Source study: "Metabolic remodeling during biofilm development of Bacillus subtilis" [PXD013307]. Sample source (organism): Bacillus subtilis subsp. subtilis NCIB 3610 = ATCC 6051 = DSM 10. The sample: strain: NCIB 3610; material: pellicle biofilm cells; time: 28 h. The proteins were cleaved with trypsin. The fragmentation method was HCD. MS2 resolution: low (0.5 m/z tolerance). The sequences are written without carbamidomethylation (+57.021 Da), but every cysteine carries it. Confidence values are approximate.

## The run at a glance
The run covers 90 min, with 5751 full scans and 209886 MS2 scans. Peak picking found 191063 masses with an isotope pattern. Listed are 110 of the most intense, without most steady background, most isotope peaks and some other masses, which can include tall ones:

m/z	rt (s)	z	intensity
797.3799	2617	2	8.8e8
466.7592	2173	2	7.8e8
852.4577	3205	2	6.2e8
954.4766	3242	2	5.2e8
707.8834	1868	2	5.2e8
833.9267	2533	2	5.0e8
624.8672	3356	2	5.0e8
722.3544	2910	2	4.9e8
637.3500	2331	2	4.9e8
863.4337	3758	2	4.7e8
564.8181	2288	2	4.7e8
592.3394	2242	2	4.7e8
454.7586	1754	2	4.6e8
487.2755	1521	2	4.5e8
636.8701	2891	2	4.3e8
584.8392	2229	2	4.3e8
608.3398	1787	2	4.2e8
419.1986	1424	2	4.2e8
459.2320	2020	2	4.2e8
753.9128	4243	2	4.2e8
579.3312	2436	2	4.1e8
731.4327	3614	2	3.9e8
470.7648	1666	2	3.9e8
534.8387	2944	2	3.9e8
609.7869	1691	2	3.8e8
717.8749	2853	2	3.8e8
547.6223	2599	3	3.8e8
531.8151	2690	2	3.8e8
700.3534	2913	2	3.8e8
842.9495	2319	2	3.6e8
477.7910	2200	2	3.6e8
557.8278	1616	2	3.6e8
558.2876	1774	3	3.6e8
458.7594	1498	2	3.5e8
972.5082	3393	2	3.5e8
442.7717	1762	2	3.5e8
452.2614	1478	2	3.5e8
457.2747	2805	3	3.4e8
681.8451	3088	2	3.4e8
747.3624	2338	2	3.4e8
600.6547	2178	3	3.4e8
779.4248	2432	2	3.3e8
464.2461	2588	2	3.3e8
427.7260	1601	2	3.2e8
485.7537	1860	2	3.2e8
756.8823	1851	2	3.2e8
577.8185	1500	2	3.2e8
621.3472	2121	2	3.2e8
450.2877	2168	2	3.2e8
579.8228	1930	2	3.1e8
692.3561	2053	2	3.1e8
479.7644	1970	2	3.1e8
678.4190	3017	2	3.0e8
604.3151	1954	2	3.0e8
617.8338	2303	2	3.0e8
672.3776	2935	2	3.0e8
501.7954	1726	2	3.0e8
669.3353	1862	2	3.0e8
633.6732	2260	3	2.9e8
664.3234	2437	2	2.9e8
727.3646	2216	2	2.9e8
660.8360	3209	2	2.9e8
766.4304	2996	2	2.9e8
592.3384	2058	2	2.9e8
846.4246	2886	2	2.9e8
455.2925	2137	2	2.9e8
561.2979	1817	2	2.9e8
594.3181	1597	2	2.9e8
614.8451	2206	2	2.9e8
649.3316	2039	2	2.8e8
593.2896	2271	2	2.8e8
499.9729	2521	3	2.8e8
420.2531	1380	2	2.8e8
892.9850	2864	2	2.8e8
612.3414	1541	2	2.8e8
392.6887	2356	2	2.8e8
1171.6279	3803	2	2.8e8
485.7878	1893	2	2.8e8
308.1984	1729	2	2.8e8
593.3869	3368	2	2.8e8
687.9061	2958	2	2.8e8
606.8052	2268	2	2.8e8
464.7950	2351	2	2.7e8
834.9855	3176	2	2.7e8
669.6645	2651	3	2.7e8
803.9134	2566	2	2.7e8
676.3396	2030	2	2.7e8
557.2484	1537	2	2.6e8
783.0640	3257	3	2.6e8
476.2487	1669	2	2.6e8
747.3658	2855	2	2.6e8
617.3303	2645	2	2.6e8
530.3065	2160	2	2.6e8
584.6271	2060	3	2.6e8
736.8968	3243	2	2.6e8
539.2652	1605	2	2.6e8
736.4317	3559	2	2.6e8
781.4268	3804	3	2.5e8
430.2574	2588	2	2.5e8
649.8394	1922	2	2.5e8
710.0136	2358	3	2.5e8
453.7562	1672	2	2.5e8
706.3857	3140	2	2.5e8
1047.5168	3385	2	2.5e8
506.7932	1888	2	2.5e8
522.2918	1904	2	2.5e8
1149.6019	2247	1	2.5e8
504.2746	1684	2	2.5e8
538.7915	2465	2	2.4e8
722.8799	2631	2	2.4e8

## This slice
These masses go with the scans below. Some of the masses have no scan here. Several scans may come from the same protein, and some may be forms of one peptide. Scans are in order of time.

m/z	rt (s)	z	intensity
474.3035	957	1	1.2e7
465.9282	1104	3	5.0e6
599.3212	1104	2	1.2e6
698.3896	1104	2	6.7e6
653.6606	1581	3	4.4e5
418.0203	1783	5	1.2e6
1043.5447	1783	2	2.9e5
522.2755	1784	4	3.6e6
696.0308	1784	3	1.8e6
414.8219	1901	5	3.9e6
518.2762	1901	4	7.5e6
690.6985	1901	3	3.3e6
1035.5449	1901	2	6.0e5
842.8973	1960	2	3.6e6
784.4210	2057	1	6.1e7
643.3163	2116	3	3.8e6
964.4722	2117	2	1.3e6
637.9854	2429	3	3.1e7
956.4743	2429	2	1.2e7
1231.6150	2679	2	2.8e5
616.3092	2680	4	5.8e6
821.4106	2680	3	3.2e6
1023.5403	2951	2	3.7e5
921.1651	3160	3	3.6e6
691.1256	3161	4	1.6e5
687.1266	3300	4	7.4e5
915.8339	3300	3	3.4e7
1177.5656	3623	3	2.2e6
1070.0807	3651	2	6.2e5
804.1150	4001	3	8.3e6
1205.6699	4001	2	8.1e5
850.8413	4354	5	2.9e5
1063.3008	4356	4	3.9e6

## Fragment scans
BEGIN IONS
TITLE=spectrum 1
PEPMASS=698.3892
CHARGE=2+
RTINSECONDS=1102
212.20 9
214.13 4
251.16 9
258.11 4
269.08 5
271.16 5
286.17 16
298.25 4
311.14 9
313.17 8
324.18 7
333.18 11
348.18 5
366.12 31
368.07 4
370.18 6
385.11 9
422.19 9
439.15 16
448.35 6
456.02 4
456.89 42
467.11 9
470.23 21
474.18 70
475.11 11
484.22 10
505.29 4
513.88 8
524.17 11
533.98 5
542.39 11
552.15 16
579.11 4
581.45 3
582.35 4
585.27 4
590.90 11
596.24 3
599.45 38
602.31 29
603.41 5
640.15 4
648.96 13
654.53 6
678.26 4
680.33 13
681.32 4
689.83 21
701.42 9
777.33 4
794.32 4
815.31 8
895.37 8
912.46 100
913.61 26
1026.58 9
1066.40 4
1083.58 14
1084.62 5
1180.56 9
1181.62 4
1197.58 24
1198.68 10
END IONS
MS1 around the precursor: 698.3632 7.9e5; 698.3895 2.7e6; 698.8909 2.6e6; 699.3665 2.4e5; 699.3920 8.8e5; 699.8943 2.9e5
Possible peptides:
#1 VVNGNPNVKPTTR | 99%
From: Catabolite control protein A (ccpA, P25144)
Peak annotations:
| m/z | ion |
|---|---|
| 912.46 | y8 |
| 474.18 | y4 |
| 456.89 | y8^2+ |
| 599.45 | y11^2+ |
| 602.31 | y5 |
| 913.61 | y8 isotope |
| 1197.58 | y11 |
| 1083.58 | y10 |
| 648.96 | y12^2+ |
| 475.11 | y4 isotope |
| 542.39 | y10^2+ |
| 1198.68 | y11 isotope |
| 484.22 | b5 |
| 1026.58 | y9 |
| 701.42 | y6 |
| 1180.56 | y11-NH3 |
| 467.11 | b5-NH3 |
| 513.88 | y9^2+ |
| 815.31 | y7 |
| 895.37 | y8-NH3 |
| 313.17 | b3 |
| 370.18 | b4 |
| 1084.62 | y10 isotope |
| 603.41 | y5 isotope |
| 585.27 | y5-NH3 |
| 794.32 | b8 |
| 258.11 | y2-H2O |
| 777.33 | b8-NH3 |
| 1181.62 | y11-NH3 isotope |
| 678.26 | b7-NH3 |

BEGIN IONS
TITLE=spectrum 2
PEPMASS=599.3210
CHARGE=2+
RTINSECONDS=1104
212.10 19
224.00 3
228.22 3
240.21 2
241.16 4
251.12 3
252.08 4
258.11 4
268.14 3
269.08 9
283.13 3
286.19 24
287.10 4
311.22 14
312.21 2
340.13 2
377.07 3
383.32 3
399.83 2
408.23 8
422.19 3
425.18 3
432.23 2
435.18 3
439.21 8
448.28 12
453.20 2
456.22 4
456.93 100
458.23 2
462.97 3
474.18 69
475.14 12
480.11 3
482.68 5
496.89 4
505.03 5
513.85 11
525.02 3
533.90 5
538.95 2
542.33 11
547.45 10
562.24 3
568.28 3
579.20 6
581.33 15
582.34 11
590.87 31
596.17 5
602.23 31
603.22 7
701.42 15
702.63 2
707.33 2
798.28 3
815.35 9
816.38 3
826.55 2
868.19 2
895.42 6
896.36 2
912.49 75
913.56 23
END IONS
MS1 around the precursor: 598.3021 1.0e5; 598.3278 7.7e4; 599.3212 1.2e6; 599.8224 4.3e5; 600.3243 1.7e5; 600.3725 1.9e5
Compared with scan 1, the neutral mass is about 198.14 Da lighter. The two peak together, so the shorter may have broken off the longer in the ion source. Shared peaks include that scan's y4, y5, y6, y7, y8, y8^2+, y9^2+ and y10^2+. Shifted by that mass: scan 1's b5 to 286.19 (b3 here), b8 to 596.17 (b6 here).
Possible peptides:
#1 NGNPNVKPTTR | 99%
From: Catabolite control protein A (ccpA, P25144)
Peak annotations:
| m/z | ion |
|---|---|
| 456.93 | y8^2+ |
| 912.49 | y8 |
| 474.18 | y4 |
| 602.23 | y5 |
| 286.19 | b3 |
| 913.56 | y8 isotope |
| 701.42 | y6 |
| 475.14 | y4 isotope |
| 542.33 | y10^2+ |
| 513.85 | y9^2+ |
| 815.35 | y7 |
| 269.08 | b3-NH3 |
| 408.23 | y7^2+ |
| 603.22 | y5 isotope |
| 895.42 | y8-NH3 |
| 579.20 | b6-NH3 |
| 596.17 | b6 |
| 456.22 | y4-H2O |
| 480.11 | b5-NH3 |
| 268.14 | b3-H2O |
| 377.07 | y3 |
| 816.38 | y7 isotope |
| 896.36 | y8-NH3 isotope |
| 707.33 | b7-NH3 |

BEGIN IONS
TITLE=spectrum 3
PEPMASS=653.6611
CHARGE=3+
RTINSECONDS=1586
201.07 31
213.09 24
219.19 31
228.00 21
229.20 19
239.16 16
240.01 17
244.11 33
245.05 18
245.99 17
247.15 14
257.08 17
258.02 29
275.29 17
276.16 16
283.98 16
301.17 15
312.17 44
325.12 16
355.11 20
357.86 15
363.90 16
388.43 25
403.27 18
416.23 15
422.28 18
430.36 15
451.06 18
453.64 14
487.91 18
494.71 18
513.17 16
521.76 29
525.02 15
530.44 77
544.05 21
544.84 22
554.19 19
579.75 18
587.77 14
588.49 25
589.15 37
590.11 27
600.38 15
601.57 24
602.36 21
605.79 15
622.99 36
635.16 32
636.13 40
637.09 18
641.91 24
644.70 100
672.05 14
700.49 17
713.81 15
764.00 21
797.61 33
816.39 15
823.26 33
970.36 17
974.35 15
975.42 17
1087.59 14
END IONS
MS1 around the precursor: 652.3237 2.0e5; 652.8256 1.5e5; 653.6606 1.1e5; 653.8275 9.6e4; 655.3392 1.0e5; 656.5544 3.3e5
Possible peptides: unassigned

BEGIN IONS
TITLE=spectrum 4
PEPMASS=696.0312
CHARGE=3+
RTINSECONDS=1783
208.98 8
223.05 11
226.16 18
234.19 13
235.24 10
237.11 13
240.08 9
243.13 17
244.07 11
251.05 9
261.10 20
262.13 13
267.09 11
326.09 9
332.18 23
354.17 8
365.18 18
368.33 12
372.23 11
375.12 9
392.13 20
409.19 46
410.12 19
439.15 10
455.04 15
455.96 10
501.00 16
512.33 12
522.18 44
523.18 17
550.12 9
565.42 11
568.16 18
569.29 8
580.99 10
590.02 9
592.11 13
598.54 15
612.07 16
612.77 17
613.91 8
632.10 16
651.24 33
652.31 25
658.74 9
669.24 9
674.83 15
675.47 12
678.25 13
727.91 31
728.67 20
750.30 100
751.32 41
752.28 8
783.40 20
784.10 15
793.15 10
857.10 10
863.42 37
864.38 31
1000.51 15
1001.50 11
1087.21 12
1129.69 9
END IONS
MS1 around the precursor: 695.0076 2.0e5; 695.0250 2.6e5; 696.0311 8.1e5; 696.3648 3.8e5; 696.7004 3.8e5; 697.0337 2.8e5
Possible peptides:
#1 LM(ox)NKEPVEEHIVELPHR | 99%
From: Catabolite control protein A (ccpA, P25144)
Peak annotations:
| m/z | ion |
|---|---|
| 750.30 | y6 |
| 409.19 | y3 |
| 522.18 | y4 |
| 751.32 | y6 isotope |
| 863.42 | y7 |
| 651.24 | y5 |
| 727.91 | y12^2+ |
| 261.10 | b2 |
| 392.13 | y3-NH3 |
| 365.18 | b6^2+ |
| 523.18 | y4 isotope |
| 501.00 | y8^2+ |
| 1000.51 | y8 |
| 1001.50 | y8 isotope |
| 565.42 | y9^2+ |
| 326.09 | y5^2+ |
| 669.24 | b11^2+ |
| 375.12 | b3 |

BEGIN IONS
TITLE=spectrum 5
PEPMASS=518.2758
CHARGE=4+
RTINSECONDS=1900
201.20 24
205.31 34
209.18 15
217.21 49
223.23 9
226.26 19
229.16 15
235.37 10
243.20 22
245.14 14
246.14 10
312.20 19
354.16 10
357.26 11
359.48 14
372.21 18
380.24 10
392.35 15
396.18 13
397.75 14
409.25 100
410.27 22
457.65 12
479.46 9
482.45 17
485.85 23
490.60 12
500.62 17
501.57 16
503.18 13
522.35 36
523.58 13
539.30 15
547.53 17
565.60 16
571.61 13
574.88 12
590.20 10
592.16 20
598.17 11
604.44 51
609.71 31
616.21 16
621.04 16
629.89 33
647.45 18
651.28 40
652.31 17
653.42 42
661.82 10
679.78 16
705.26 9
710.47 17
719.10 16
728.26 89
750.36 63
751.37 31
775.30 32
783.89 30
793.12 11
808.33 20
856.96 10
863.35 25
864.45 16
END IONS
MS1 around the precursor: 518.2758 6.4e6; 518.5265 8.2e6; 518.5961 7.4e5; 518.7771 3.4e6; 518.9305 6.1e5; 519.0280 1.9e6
Relative to scan 4, this peptide measures about 16.00 Da lighter. Recurring here: that scan's y3, y4, y5, y6, y7 and y12^2+. Shifted by that mass, divided by the ion's charge: scan 4's b2 to 245.14, b6^2+ to 357.26.
Possible peptides:
#1 LMNKEPVEEHIVELPHR | 99%
From: Catabolite control protein A (ccpA, P25144)
Peak annotations:
| m/z | ion |
|---|---|
| 409.25 | y3 |
| 728.26 | y12^2+ |
| 750.36 | y6 |
| 604.44 | b10^2+ |
| 217.21 | a2 |
| 651.28 | y5 |
| 522.35 | y4 |
| 205.31 | y3^2+ |
| 629.89 | y10^2+ |
| 775.30 | b13^2+ |
| 751.37 | y6 isotope |
| 863.35 | y7 |
| 410.27 | y3 isotope |
| 312.20 | y2 |
| 710.47 | b12^2+ |
| 652.31 | y5 isotope |
| 864.45 | y7 isotope |
| 616.21 | b5 |
| 245.14 | b2 |
| 357.26 | b6^2+ |
| 856.96 | y14^2+ |

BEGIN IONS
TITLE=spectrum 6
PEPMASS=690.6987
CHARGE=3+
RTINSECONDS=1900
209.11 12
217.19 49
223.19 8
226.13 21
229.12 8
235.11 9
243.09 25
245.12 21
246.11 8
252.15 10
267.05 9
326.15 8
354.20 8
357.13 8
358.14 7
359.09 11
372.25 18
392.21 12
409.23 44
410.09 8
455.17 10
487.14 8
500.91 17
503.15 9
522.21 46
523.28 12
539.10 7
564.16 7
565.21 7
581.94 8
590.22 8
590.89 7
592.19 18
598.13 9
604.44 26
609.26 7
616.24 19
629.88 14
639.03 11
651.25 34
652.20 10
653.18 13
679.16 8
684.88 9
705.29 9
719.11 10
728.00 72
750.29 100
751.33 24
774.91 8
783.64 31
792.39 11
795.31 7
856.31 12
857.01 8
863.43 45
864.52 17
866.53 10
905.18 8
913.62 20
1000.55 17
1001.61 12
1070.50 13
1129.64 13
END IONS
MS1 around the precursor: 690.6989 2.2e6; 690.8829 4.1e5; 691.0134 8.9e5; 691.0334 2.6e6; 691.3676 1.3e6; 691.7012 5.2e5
Same neutral mass as scan 5, in a different charge state and at about the same time. Shared peaks include that scan's b13^2+, y3, y4, y5, y6, y7, y10^2+ and y12^2+.
Possible peptides:
#1 LMNKEPVEEHIVELPHR | 99%
From: Catabolite control protein A (ccpA, P25144)
Peak annotations:
| m/z | ion |
|---|---|
| 750.29 | y6 |
| 728.00 | y12^2+ |
| 217.19 | a2 |
| 522.21 | y4 |
| 863.43 | y7 |
| 409.23 | y3 |
| 651.25 | y5 |
| 604.44 | b10^2+ |
| 751.33 | y6 isotope |
| 245.12 | b2 |
| 913.62 | y15^2+ |
| 616.24 | b5 |
| 1000.55 | y8 |
| 864.52 | y7 isotope |
| 500.91 | y8^2+ |
| 629.88 | y10^2+ |
| 1070.50 | b9 |
| 1129.64 | y9 |
| 653.18 | y16^3+ |
| 1001.61 | y8 isotope |
| 392.21 | y3-NH3 |
| 523.28 | y4 isotope |
| 856.31 | y14^2+ |
| 359.09 | b3 |
| 792.39 | y13^2+ |
| 652.20 | y5 isotope |
| 684.88 | p-H2O^3+ |
| 410.09 | y3 isotope |
| 326.15 | y5^2+ |
| 774.91 | b13^2+ |
| 679.16 | y11^2+ |
| 487.14 | b4 |
| 357.13 | b6^2+ |
| 795.31 | b7-NH3 |
| 609.26 | y15^3+ |

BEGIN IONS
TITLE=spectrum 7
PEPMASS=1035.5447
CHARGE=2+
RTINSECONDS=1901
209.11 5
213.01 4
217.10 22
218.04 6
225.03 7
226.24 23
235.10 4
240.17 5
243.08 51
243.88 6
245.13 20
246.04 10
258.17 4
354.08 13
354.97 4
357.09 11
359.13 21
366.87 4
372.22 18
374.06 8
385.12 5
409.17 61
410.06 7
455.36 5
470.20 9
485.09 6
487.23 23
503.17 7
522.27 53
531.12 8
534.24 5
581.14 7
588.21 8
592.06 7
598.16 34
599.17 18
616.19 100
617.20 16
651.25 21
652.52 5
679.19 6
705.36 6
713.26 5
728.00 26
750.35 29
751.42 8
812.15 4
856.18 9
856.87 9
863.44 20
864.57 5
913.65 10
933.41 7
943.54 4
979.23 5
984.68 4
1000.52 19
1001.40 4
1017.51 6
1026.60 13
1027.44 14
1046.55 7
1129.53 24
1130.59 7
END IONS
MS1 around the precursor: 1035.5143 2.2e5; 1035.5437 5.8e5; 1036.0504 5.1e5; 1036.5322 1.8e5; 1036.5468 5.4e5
Same neutral mass as scan 6, at another charge and at about the same time. The peaks in common include scan 6's y4, y5, y6, y7, y8, y9, y12^2+ and y15^2+.
Possible peptides:
#1 LMNKEPVEEHIVELPHR | 99%
From: Catabolite control protein A (ccpA, P25144)
Peak annotations:
| m/z | ion |
|---|---|
| 616.19 | b5 |
| 409.17 | y3 |
| 522.27 | y4 |
| 598.16 | b5-H2O |
| 750.35 | y6 |
| 728.00 | y12^2+ |
| 1129.53 | y9 |
| 487.23 | b4 |
| 217.10 | a2 |
| 359.13 | b3 |
| 651.25 | y5 |
| 863.44 | y7 |
| 245.13 | b2 |
| 1000.52 | y8 |
| 617.20 | b5 isotope |
| 1027.44 | p-NH3^2+ |
| 1026.60 | p-H2O^2+ |
| 913.65 | y15^2+ |
| 470.20 | b4-NH3 |
| 856.87 | y14^2+ |
| 751.42 | y6 isotope |
| 588.21 | a5 |
| 1130.59 | y9 isotope |
| 410.06 | y3 isotope |
| 713.26 | b6 |
| 864.57 | y7 isotope |
| 1001.40 | y8 isotope |

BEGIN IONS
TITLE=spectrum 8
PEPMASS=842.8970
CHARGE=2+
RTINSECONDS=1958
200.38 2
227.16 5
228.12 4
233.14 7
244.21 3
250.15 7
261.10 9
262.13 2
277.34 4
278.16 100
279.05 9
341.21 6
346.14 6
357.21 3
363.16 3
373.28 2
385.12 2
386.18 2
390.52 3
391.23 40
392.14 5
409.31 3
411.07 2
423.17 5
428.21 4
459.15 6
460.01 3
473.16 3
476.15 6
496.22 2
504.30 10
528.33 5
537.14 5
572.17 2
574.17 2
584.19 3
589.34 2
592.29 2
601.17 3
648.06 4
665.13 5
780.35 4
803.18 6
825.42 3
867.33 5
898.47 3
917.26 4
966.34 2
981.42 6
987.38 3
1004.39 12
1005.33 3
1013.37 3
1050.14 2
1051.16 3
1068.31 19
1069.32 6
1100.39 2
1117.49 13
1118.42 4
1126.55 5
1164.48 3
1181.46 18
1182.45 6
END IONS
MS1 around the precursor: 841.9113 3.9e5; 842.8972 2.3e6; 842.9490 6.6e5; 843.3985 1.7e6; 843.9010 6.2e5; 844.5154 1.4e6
Possible peptides:
#1 YNIILSNSDQNM(ox)EK | 99%
From: Catabolite control protein A (ccpA, P25144)
Peak annotations:
| m/z | ion |
|---|---|
| 278.16 | b2 |
| 391.23 | b3 |
| 1068.31 | y9 |
| 1181.46 | y10 |
| 504.30 | b4 |
| 261.10 | b2-NH3 |
| 250.15 | a2 |
| 981.42 | y8 |
| 1069.32 | y9 isotope |
| 1182.45 | y10 isotope |
| 392.14 | b3 isotope |
| 537.14 | y4 |
| 423.17 | y3 |
| 867.33 | y7 |
| 665.13 | y5 |
| 780.35 | y6 |
| 363.16 | a3 |
| 1164.48 | y10-NH3 |
| 373.28 | b3-H2O |
| 589.34 | a5 |

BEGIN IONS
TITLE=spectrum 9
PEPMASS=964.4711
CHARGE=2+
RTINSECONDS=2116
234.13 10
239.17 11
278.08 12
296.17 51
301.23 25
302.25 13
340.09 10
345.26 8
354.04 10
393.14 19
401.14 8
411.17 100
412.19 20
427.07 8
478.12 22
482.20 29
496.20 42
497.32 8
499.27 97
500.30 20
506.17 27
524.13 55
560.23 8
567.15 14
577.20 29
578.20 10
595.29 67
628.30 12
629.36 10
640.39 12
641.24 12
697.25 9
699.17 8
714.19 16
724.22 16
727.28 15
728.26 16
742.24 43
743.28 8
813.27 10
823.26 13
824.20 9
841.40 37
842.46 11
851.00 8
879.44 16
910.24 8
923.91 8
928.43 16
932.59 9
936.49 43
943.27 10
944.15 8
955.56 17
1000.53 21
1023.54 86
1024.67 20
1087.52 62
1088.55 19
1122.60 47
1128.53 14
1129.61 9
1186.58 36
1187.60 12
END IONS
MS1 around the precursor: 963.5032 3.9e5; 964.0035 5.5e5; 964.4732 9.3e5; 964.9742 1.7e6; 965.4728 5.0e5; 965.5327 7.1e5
Possible peptides:
#1 GHTDIAFVSGPM(ox)AEPINR | 99%
From: Catabolite control protein A (ccpA, P25144)
Peak annotations:
| m/z | ion |
|---|---|
| 411.17 | b4 |
| 499.27 | y4 |
| 595.29 | b6 |
| 1087.52 | y10 |
| 524.13 | b5 |
| 296.17 | b3 |
| 742.24 | b7 |
| 496.20 | a5 |
| 841.40 | b8 |
| 1186.58 | y11 |
| 577.20 | b6-H2O |
| 506.17 | b5-H2O |
| 1000.53 | y9 |
| 412.19 | b4 isotope |
| 500.30 | y4 isotope |
| 1088.55 | y10 isotope |
| 393.14 | b4-H2O |
| 955.56 | p-H2O^2+ |
| 928.43 | b9 |
| 1187.60 | y11 isotope |
| 628.30 | y5 |
| 278.08 | b3-H2O |
| 842.46 | b8 isotope |
| 578.20 | b6-H2O isotope |
| 743.28 | b7 isotope |

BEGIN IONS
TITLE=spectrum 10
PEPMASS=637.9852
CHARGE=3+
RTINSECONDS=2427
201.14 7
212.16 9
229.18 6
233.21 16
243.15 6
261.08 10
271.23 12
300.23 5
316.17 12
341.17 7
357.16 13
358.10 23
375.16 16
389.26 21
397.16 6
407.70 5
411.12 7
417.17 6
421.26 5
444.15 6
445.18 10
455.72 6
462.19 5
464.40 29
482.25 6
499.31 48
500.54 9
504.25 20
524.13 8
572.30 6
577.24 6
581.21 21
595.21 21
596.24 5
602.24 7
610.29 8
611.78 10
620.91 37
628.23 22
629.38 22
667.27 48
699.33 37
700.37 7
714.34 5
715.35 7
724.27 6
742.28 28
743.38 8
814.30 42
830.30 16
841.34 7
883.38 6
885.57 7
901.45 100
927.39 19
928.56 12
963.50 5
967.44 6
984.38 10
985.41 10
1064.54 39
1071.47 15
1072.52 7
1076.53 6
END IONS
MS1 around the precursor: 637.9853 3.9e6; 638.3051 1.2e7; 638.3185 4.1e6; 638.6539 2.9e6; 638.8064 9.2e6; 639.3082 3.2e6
Against scan 9, this peptide measures about 15.99 Da lighter. Shared peaks include that scan's b4, b5, b6, b7, b8, y4 and y5. Shifted by that mass: scan 9's y9 to 984.38, y10 to 1071.47.
Possible peptides:
#1 GHTDIAFVSGPMAEPINR | 99%
From: Catabolite control protein A (ccpA, P25144)
Peak annotations:
| m/z | ion |
|---|---|
| 499.31 | y4 |
| 699.33 | y6 |
| 464.40 | y8^2+ or b9^2+ |
| 742.28 | b7 |
| 628.23 | y5 |
| 595.21 | b6 |
| 927.39 | y8 |
| 830.30 | y7 |
| 1071.47 | y10 |
| 928.56 | y8 isotope |
| 985.41 | b10 |
| 984.38 | y9 |
| 610.29 | y5-H2O |
| 743.38 | b7 isotope |
| 524.13 | b5 |
| 841.34 | b8 |
| 700.37 | y6 isotope |
| 1072.52 | y10 isotope |
| 411.12 | b4 |
| 482.25 | y4-NH3 |
| 724.27 | b7-H2O |
| 421.26 | b8^2+ |
| 596.24 | b6 isotope |
| 714.34 | a7 |

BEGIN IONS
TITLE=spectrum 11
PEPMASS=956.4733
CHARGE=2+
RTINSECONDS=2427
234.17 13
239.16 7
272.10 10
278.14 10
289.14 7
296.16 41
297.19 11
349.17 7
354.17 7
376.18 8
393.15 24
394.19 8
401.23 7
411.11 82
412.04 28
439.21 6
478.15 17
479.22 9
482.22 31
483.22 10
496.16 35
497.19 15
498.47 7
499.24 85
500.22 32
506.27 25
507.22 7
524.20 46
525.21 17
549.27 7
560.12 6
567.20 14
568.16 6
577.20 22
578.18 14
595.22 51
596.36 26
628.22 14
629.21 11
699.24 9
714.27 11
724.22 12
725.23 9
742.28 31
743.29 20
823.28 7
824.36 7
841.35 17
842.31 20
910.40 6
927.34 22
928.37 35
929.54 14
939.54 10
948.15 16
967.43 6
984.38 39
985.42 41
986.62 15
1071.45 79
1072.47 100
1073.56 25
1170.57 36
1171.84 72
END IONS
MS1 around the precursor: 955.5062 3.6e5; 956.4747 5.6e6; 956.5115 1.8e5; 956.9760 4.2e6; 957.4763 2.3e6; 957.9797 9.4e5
Same neutral mass as scan 10, in a different charge state and at about the same time. Recurring here: scan 10's b8, b10, y4, y5, y6, y8, y9 and y10.
Possible peptides:
#1 GHTDIAFVSGPMAEPINR | 99%
From: Catabolite control protein A (ccpA, P25144)
Peak annotations:
| m/z | ion |
|---|---|
| 499.24 | y4 |
| 411.11 | b4 |
| 1071.45 | y10 |
| 595.22 | b6 |
| 524.20 | b5 |
| 296.16 | b3 |
| 985.42 | b10 |
| 984.38 | y9 |
| 1170.57 | y11 |
| 928.37 | b9 |
| 496.16 | a5 |
| 500.22 | y4 isotope |
| 742.28 | b7 |
| 482.22 | y4-NH3 |
| 412.04 | b4 isotope |
| 596.36 | b6 isotope |
| 506.27 | b5-H2O |
| 393.15 | b4-H2O |
| 577.20 | b6-H2O |
| 927.34 | y8 |
| 841.35 | b8 |
| 525.21 | b5 isotope |
| 567.20 | a6 |
| 628.22 | y5 |
| 929.54 | b9 isotope |
| 724.22 | b7-H2O |
| 714.27 | a7 |
| 483.22 | y4-NH3 isotope |
| 278.14 | b3-H2O |
| 272.10 | y2-NH3 |
| 699.24 | y6 |
| 394.19 | b4-H2O isotope |
| 823.28 | b8-H2O |
| 289.14 | y2 |
| 507.22 | b5-H2O isotope |

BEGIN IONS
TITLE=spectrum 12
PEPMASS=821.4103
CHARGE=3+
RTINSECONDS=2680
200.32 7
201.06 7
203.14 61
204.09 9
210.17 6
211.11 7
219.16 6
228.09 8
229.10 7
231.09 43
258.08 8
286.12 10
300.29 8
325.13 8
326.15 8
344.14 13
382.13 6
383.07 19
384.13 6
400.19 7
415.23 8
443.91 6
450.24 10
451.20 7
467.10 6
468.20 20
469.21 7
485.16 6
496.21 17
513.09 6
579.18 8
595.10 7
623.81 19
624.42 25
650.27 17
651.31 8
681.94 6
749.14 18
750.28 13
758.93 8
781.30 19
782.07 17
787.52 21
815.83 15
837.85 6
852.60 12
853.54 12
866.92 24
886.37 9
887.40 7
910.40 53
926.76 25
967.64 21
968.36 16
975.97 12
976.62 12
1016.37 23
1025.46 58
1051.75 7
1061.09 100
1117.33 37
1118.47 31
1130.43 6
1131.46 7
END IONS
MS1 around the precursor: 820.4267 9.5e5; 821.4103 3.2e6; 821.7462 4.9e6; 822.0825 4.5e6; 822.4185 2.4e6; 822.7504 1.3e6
Possible peptides:
#1 QVDGIVFMGGNITDEHVAEFKR | 99%
From: Catabolite control protein A (ccpA, P25144)
Peak annotations:
| m/z | ion |
|---|---|
| 383.07 | b4-NH3 |
| 749.14 | y6 or y13-H2O^2+ |
| 496.21 | b5-NH3 |
| 650.27 | y5 |
| 852.60 | y15^2+ |
| 975.97 | y17^2+ |
| 450.24 | y3 |
| 286.12 | y2-NH3 |
| 886.37 | y7 |
| 651.31 | y5 isotope |
| 228.09 | b2 |
| 325.13 | b3-H2O |
| 579.18 | y4 |
| 400.19 | b4 |
| 211.11 | b2-NH3 |
| 1130.43 | y9 |
| 443.91 | y7^2+ |
| 513.09 | b5 |
| 382.13 | b4-H2O |
| 210.17 | b2-H2O |
| 384.13 | b4-NH3 isotope |
| 485.16 | a5 |

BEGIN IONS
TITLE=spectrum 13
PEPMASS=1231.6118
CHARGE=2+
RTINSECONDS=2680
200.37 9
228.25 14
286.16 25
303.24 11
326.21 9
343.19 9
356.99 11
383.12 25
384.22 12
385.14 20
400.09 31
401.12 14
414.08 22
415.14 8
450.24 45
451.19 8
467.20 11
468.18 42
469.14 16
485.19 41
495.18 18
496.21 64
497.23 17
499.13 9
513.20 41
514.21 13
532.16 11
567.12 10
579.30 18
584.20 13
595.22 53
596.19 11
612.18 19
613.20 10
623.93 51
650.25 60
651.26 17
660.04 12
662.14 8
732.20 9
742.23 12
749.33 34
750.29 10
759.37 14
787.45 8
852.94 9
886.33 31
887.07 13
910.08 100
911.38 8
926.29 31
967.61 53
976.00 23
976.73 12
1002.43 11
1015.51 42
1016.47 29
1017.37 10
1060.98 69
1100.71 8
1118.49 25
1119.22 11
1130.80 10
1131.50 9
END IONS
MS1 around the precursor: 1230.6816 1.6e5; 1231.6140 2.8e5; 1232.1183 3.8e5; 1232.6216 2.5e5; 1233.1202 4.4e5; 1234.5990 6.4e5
Same neutral mass as scan 12, in a different charge state and at about the same time. Shared peaks include that scan's b4, b5, y3, y4, y5 and y7.
Possible peptides:
#1 QVDGIVFMGGNITDEHVAEFKR | 99%
From: Catabolite control protein A (ccpA, P25144)
Peak annotations:
| m/z | ion |
|---|---|
| 1060.98 | y19^2+ |
| 496.21 | b5-NH3 |
| 650.25 | y5 |
| 595.22 | b6-NH3 |
| 450.24 | y3 |
| 1015.51 | y8 |
| 485.19 | a5 |
| 513.20 | b5 |
| 749.33 | y6 |
| 400.09 | b4 |
| 886.33 | y7 |
| 926.29 | y16^2+ |
| 1016.47 | y8 isotope |
| 1118.49 | b11 |
| 383.12 | b4-NH3 |
| 612.18 | b6 |
| 495.18 | b5-H2O |
| 579.30 | y4 |
| 651.26 | y5 isotope |
| 497.23 | b5-NH3 isotope |
| 759.37 | b7 |
| 514.21 | b5 isotope |
| 584.20 | a6 |
| 742.23 | b7-NH3 |
| 596.19 | b6-NH3 isotope |
| 303.24 | y2 |
| 750.29 | y6 isotope |
| 343.19 | b3 |
| 451.19 | y3 isotope |

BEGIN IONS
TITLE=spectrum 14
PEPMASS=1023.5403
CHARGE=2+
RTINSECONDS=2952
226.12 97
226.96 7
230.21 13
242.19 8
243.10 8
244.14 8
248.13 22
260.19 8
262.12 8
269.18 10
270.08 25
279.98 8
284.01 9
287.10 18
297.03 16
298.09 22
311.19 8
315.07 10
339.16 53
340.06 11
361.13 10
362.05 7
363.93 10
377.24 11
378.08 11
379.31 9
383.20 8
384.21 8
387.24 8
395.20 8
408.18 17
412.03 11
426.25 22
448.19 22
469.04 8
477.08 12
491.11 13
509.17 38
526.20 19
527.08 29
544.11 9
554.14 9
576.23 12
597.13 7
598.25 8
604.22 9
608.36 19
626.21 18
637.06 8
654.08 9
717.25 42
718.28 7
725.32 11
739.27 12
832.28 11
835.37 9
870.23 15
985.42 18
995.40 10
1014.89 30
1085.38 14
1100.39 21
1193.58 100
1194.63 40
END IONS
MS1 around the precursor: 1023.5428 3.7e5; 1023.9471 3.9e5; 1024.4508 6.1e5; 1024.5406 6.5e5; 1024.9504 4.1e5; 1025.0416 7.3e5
Possible peptides:
#1 PQLSTVVQPTYDIGAVAMR | 99%
From: Catabolite control protein A (ccpA, P25144)
Peak annotations:
| m/z | ion |
|---|---|
| 1193.58 | y11 |
| 226.12 | b2 |
| 339.16 | b3 |
| 717.25 | y7 |
| 1194.63 | y11 isotope |
| 509.17 | b5-H2O |
| 1014.89 | p-H2O^2+ |
| 527.08 | b5 |
| 426.25 | b4 |
| 608.36 | b6-H2O |
| 626.21 | b6 |
| 408.18 | b4-H2O |
| 725.32 | b7 |
| 377.24 | y3 |
| 832.28 | y8 |
| 995.40 | y9 |
| 604.22 | y6 |
| 835.37 | b8-H2O |
| 598.25 | a6 |
| 311.19 | a3 |
| 718.28 | y7 isotope |
| 597.13 | y11^2+ |

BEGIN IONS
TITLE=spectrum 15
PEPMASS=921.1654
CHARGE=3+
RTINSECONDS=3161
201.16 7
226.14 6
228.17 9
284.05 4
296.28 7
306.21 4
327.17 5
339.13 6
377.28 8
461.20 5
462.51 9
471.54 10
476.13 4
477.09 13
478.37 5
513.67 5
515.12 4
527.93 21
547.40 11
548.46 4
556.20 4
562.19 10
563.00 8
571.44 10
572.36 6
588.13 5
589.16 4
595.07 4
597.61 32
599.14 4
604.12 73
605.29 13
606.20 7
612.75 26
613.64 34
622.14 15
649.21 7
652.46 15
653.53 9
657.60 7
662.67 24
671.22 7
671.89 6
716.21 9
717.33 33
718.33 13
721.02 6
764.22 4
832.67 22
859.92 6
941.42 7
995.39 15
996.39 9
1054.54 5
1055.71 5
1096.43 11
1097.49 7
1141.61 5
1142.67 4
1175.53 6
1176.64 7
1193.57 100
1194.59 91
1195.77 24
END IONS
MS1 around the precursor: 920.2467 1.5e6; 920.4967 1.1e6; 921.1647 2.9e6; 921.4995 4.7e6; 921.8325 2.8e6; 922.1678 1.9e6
Compared with scan 14, the neutral mass is about 715.41 Da heavier. The peaks in common include that scan's y3, y6, y7, y9, y11 and y11^2+. Moved by the same mass: scan 14's b2 to 941.42 (b8 here), b3 to 1054.54 (b9 here), b4 to 1141.61 (b10 here).
Possible peptides:
#1 LSLM(ox)VRPQLSTVVQPTYDIGAVAMR | 99%
From: Catabolite control protein A (ccpA, P25144)
Peak annotations:
| m/z | ion |
|---|---|
| 1193.57 | y11 |
| 1194.59 | y11 isotope |
| 604.12 | y6 |
| 717.33 | y7 |
| 597.61 | y11^2+ |
| 662.67 | b12-H2O^2+ or b12-NH3^2+ |
| 527.93 | b9^2+ |
| 652.46 | y12-H2O^2+ |
| 622.14 | b11^2+ |
| 995.39 | y9 |
| 718.33 | y7 isotope |
| 605.29 | y6 isotope |
| 1096.43 | y10 |
| 547.40 | y5 |
| 471.54 | b8^2+ |
| 571.44 | b10^2+ |
| 996.39 | y9 isotope |
| 716.21 | b6 |
| 377.28 | y3 |
| 941.42 | b8 |
| 1097.49 | y10 isotope |
| 201.16 | b2 |
| 671.22 | b12^2+ |
| 721.02 | b13^2+ |
| 1175.53 | y11-H2O |
| 1141.61 | b10 |
| 1054.54 | b9 |
| 461.20 | b4 |
| 548.46 | y5 isotope |
| 476.13 | y4 |
| 306.21 | y2 |
| 1142.67 | b10 isotope |

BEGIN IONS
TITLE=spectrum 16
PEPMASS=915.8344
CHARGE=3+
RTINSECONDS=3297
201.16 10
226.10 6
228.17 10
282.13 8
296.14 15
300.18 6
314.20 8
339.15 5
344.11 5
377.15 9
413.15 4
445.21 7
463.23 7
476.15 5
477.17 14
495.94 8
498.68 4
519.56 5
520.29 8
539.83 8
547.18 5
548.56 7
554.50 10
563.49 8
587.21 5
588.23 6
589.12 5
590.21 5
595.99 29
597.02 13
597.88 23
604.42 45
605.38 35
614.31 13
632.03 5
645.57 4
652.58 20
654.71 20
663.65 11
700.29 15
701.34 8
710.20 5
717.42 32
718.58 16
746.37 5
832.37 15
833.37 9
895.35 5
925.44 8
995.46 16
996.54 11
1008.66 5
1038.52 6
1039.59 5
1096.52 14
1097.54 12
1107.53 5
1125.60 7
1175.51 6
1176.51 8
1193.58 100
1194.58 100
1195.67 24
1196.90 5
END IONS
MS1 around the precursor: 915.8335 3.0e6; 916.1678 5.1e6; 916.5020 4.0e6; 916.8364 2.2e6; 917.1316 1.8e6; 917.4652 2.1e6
Relative to scan 15, the neutral mass is about 15.99 Da lighter. Shared peaks include scan 15's y3, y4, y5, y6, y7, y9, y10 and y11. Moved by the same mass, divided by the ion's charge: that scan's b4 to 445.21, b8 to 925.44, b8^2+ to 463.23, b9 to 1038.52, b9^2+ to 520.29.
Possible peptides:
#1 LSLMVRPQLSTVVQPTYDIGAVAMR | 99%
From: Catabolite control protein A (ccpA, P25144)
Peak annotations:
| m/z | ion |
|---|---|
| 1193.58 | y11 |
| 604.42 | y6 |
| 717.42 | y7 |
| 718.58 | y7 isotope |
| 995.46 | y9 |
| 700.29 | b6 or y7-NH3 |
| 832.37 | y8 |
| 296.14 | b3-H2O |
| 1096.52 | y10 |
| 614.31 | b11^2+ |
| 1097.54 | y10 isotope |
| 996.54 | y9 isotope |
| 663.65 | b12^2+ |
| 201.16 | b2 |
| 833.37 | y8 isotope |
| 377.15 | y3 |
| 563.49 | b10^2+ |
| 520.29 | b9^2+ |
| 314.20 | b3 |
| 925.44 | b8 |
| 445.21 | b4 |
| 463.23 | b8^2+ |
| 1125.60 | b10 |
| 1175.51 | y11-H2O |
| 1038.52 | b9 |
| 587.21 | y6-NH3 |
| 476.15 | y4 |
| 547.18 | y5 |
| 1107.53 | b10-H2O |

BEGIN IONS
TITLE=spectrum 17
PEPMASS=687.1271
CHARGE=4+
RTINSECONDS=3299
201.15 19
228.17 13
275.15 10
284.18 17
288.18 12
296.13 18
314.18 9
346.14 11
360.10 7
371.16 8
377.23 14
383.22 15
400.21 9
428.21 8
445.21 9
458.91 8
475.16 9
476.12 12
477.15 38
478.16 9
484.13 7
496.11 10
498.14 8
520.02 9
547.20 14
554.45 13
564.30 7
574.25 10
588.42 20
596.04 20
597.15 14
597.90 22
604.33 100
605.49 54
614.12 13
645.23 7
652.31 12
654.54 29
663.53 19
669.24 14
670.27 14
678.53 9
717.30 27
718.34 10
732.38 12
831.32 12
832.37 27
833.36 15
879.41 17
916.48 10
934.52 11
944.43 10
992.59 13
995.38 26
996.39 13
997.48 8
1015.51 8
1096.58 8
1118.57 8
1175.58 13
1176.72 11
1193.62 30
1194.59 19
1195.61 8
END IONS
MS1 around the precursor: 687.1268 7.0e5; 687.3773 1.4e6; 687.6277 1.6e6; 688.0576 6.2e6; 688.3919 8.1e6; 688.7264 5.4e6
The same neutral mass as scan 16, at another charge and at about the same time. The peaks in common include scan 16's y4, y5, y6, y7, y8, y9, y10 and y11.
Possible peptides:
#1 LSLMVRPQLSTVVQPTYDIGAVAMR | 99%
From: Catabolite control protein A (ccpA, P25144)
Peak annotations:
| m/z | ion |
|---|---|
| 604.33 | y6 |
| 1193.62 | y11 |
| 654.54 | b12-H2O^2+ |
| 717.30 | y7 |
| 832.37 | y8 |
| 995.38 | y9 |
| 201.15 | b2 |
| 1194.59 | y11 isotope |
| 663.53 | b12^2+ |
| 296.13 | b3-H2O |
| 833.36 | y8 isotope |
| 377.23 | y3 |
| 547.20 | y5 |
| 614.12 | b11^2+ |
| 996.39 | y9 isotope |
| 1175.58 | y11-H2O |
| 476.12 | y4 |
| 288.18 | y2-H2O |
| 1176.72 | y11-H2O isotope |
| 718.34 | y7 isotope |
| 314.18 | b3 |
| 520.02 | b9^2+ |
| 445.21 | b4 |
| 1096.58 | y10 |
| 360.10 | y3-NH3 |

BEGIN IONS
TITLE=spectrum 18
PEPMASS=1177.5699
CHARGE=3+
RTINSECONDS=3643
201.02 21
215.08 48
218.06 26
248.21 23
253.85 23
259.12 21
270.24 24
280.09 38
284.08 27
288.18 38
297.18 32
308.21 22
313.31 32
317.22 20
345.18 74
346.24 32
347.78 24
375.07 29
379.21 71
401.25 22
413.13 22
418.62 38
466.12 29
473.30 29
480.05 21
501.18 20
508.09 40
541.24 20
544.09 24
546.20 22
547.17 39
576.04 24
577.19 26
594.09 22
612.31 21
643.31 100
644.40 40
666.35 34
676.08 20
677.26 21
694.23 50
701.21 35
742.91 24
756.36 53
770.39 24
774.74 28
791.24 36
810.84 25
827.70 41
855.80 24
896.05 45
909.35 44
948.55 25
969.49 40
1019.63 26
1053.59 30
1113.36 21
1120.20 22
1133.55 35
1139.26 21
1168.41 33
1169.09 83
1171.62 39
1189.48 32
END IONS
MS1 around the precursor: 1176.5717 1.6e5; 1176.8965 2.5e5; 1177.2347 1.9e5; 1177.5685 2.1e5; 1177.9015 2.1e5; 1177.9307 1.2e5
Possible peptides: no confident match

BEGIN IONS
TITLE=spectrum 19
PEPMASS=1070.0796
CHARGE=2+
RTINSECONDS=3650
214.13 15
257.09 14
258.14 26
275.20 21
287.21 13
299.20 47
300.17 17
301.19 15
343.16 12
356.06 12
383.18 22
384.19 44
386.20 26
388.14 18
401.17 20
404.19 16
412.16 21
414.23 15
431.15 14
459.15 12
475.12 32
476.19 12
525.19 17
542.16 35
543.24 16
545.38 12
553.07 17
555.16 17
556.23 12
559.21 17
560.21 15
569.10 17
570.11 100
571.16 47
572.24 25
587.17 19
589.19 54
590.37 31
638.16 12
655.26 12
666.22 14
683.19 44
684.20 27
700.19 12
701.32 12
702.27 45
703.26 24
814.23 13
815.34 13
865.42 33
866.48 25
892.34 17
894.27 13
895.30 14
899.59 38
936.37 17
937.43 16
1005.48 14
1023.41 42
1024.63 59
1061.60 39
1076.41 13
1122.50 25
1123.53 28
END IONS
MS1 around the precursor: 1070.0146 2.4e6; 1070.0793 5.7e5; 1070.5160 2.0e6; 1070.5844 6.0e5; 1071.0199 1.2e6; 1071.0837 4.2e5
Possible peptides: no peptide assigned

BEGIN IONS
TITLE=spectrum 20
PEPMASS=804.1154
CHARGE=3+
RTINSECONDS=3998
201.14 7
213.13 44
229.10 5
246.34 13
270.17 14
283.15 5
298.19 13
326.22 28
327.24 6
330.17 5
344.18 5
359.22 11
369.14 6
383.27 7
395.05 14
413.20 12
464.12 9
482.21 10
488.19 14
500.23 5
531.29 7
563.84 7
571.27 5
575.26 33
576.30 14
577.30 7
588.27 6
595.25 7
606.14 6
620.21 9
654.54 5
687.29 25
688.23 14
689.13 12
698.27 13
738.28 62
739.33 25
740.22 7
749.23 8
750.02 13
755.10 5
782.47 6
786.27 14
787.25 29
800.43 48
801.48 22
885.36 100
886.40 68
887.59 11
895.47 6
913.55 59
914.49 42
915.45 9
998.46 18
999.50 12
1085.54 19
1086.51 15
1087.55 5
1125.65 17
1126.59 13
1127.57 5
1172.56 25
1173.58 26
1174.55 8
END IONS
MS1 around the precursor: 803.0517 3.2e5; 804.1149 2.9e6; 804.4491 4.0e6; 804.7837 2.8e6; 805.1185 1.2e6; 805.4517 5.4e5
Possible peptides:
#1 KTTTVGVIIPDISSIFYSELAR | 99%
From: Catabolite control protein A (ccpA, P25144)
Peak annotations:
| m/z | ion |
|---|---|
| 885.36 | y7 |
| 886.40 | y7 isotope |
| 738.28 | y6 |
| 913.55 | b9 |
| 800.43 | b8 |
| 213.13 | b2-NH3 |
| 914.49 | b9 isotope |
| 575.26 | y5 |
| 1172.56 | y10 |
| 687.29 | b7 |
| 739.33 | y6 isotope |
| 801.48 | b8 isotope |
| 1085.54 | y9 |
| 998.46 | y8 |
| 1125.65 | b11 |
| 1086.51 | y9 isotope |
| 576.30 | y5 isotope |
| 488.19 | y4 |
| 688.23 | b7 isotope |
| 1126.59 | b11 isotope |
| 999.50 | y8 isotope |
| 359.22 | y3 |
| 620.21 | b12^2+ |
| 749.23 | y13^2+ |
| 531.29 | b5 |
| 588.27 | b6 |
| 782.47 | b8-H2O |
| 895.47 | b9-H2O |
| 229.10 | y2-NH3 |
| 571.27 | b6-NH3 |
| 344.18 | b7^2+ |

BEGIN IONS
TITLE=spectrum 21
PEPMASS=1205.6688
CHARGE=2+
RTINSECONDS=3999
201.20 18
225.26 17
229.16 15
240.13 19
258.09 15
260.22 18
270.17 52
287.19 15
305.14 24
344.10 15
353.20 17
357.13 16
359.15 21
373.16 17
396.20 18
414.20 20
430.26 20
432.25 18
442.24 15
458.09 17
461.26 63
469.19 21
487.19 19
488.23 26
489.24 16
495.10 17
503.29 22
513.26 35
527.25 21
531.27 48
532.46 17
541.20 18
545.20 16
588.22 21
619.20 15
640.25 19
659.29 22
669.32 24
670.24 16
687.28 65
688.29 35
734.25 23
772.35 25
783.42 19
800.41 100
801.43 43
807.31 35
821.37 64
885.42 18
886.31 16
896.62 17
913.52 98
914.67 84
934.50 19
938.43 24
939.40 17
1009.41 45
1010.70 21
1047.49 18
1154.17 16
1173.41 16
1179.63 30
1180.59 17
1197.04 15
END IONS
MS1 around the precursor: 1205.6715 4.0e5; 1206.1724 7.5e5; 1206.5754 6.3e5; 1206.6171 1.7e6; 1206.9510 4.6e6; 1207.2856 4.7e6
The same neutral mass as scan 20, at another charge and at about the same time. Recurring here: scan 20's b5, b6, b7, b8, b9, y3, y4 and y7.
Possible peptides:
#1 KTTTVGVIIPDISSIFYSELAR | 90%
From: Catabolite control protein A (ccpA, P25144)
Peak annotations:
| m/z | ion |
|---|---|
| 800.41 | b8 |
| 913.52 | b9 |
| 687.28 | b7 |
| 531.27 | b5 |
| 801.43 | b8 isotope |
| 688.29 | b7 isotope |
| 513.26 | b5-H2O |
| 488.23 | y4 |
| 772.35 | a8 |
| 669.32 | b7-H2O |
| 659.29 | a7 |
| 503.29 | a5 |
| 1010.70 | b10 |
| 588.22 | b6 |
| 359.15 | y3 |
| 414.20 | b4-H2O |
| 783.42 | b8-NH3 |
| 885.42 | y7 |
| 432.25 | b4 |
| 532.46 | b5 isotope |

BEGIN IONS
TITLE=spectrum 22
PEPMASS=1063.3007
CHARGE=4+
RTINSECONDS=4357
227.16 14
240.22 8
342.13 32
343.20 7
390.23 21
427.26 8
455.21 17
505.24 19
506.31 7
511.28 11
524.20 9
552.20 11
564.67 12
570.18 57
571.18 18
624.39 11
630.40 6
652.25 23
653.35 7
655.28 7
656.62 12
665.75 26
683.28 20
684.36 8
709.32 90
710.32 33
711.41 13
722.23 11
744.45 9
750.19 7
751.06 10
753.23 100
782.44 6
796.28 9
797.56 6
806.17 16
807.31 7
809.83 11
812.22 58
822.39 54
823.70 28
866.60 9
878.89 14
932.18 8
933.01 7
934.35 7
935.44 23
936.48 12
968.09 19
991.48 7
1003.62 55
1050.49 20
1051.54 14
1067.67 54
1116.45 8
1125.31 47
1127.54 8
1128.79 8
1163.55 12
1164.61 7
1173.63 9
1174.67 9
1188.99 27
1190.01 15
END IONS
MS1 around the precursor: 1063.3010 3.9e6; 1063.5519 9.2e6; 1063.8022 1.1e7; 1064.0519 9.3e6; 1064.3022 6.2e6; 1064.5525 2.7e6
Possible peptides:
#1 KPTAILSATDEMALGIIHAAQDQGLSIPEDLDIIGFDNTR | 99%
From: Catabolite control protein A (ccpA, P25144)
Peak annotations:
| m/z | ion |
|---|---|
| 709.32 | y6 |
| 822.39 | y7 |
| 710.32 | y6 isotope |
| 1188.99 | b23^2+ |
| 935.44 | y8 |
| 652.25 | y5 |
| 390.23 | y3 |
| 1050.49 | y9 |
| 505.24 | y4 |
| 1051.54 | y9 isotope |
| 1163.55 | y10 |
| 936.48 | y8 isotope |
| 624.39 | b6 |
| 511.28 | b5 |
| 932.18 | b18^2+ |
| 1127.54 | b11 |
| 653.35 | y5 isotope |
| 506.31 | y4 isotope |
| 1164.61 | y10 isotope |
| 782.44 | b8 |

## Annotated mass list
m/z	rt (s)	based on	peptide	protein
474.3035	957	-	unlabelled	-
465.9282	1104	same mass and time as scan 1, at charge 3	VVNGNPNVKPTTR	ccpA
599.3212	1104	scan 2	NGNPNVKPTTR	ccpA
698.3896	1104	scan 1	VVNGNPNVKPTTR	ccpA
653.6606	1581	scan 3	unlabelled	-
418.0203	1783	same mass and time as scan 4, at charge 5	LM(ox)NKEPVEEHIVELPHR	ccpA
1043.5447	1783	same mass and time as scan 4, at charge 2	LM(ox)NKEPVEEHIVELPHR	ccpA
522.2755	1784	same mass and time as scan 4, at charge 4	LM(ox)NKEPVEEHIVELPHR	ccpA
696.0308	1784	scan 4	LM(ox)NKEPVEEHIVELPHR	ccpA
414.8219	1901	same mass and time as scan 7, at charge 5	LMNKEPVEEHIVELPHR	ccpA
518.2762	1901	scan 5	LMNKEPVEEHIVELPHR	ccpA
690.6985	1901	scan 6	LMNKEPVEEHIVELPHR	ccpA
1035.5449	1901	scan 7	LMNKEPVEEHIVELPHR	ccpA
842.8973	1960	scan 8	YNIILSNSDQNM(ox)EK	ccpA
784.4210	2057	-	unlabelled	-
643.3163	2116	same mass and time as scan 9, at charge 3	GHTDIAFVSGPM(ox)AEPINR	ccpA
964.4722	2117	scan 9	GHTDIAFVSGPM(ox)AEPINR	ccpA
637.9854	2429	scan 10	GHTDIAFVSGPMAEPINR	ccpA
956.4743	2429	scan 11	GHTDIAFVSGPMAEPINR	ccpA
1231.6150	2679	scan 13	QVDGIVFMGGNITDEHVAEFKR	ccpA
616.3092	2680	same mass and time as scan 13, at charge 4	QVDGIVFMGGNITDEHVAEFKR	ccpA
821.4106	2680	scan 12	QVDGIVFMGGNITDEHVAEFKR	ccpA
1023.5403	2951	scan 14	PQLSTVVQPTYDIGAVAMR	ccpA
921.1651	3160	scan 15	LSLM(ox)VRPQLSTVVQPTYDIGAVAMR	ccpA
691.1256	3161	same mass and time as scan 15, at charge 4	LSLM(ox)VRPQLSTVVQPTYDIGAVAMR	ccpA
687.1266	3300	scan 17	LSLMVRPQLSTVVQPTYDIGAVAMR	ccpA
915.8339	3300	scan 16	LSLMVRPQLSTVVQPTYDIGAVAMR	ccpA
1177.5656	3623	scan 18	unlabelled	-
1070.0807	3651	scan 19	unlabelled	-
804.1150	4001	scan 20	KTTTVGVIIPDISSIFYSELAR	ccpA
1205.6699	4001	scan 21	KTTTVGVIIPDISSIFYSELAR	ccpA
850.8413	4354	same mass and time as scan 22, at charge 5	KPTAILSATDEMALGIIHAAQDQGLSIPEDLDIIGFDNTR	ccpA
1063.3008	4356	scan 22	KPTAILSATDEMALGIIHAAQDQGLSIPEDLDIIGFDNTR	ccpA

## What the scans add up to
- Scans 1, 2, 4, 5, 6, 7, 8, 9, 10, 11, 12, 13, 14, 15, 16, 17, 20, 21 and 22: 10 peptides of Catabolite control protein A (ccpA, P25144). These scans cover residues 23-35, 60-81, 92-105, 117-138, 177-194, 240-304 and 309-325 of its 334 residues.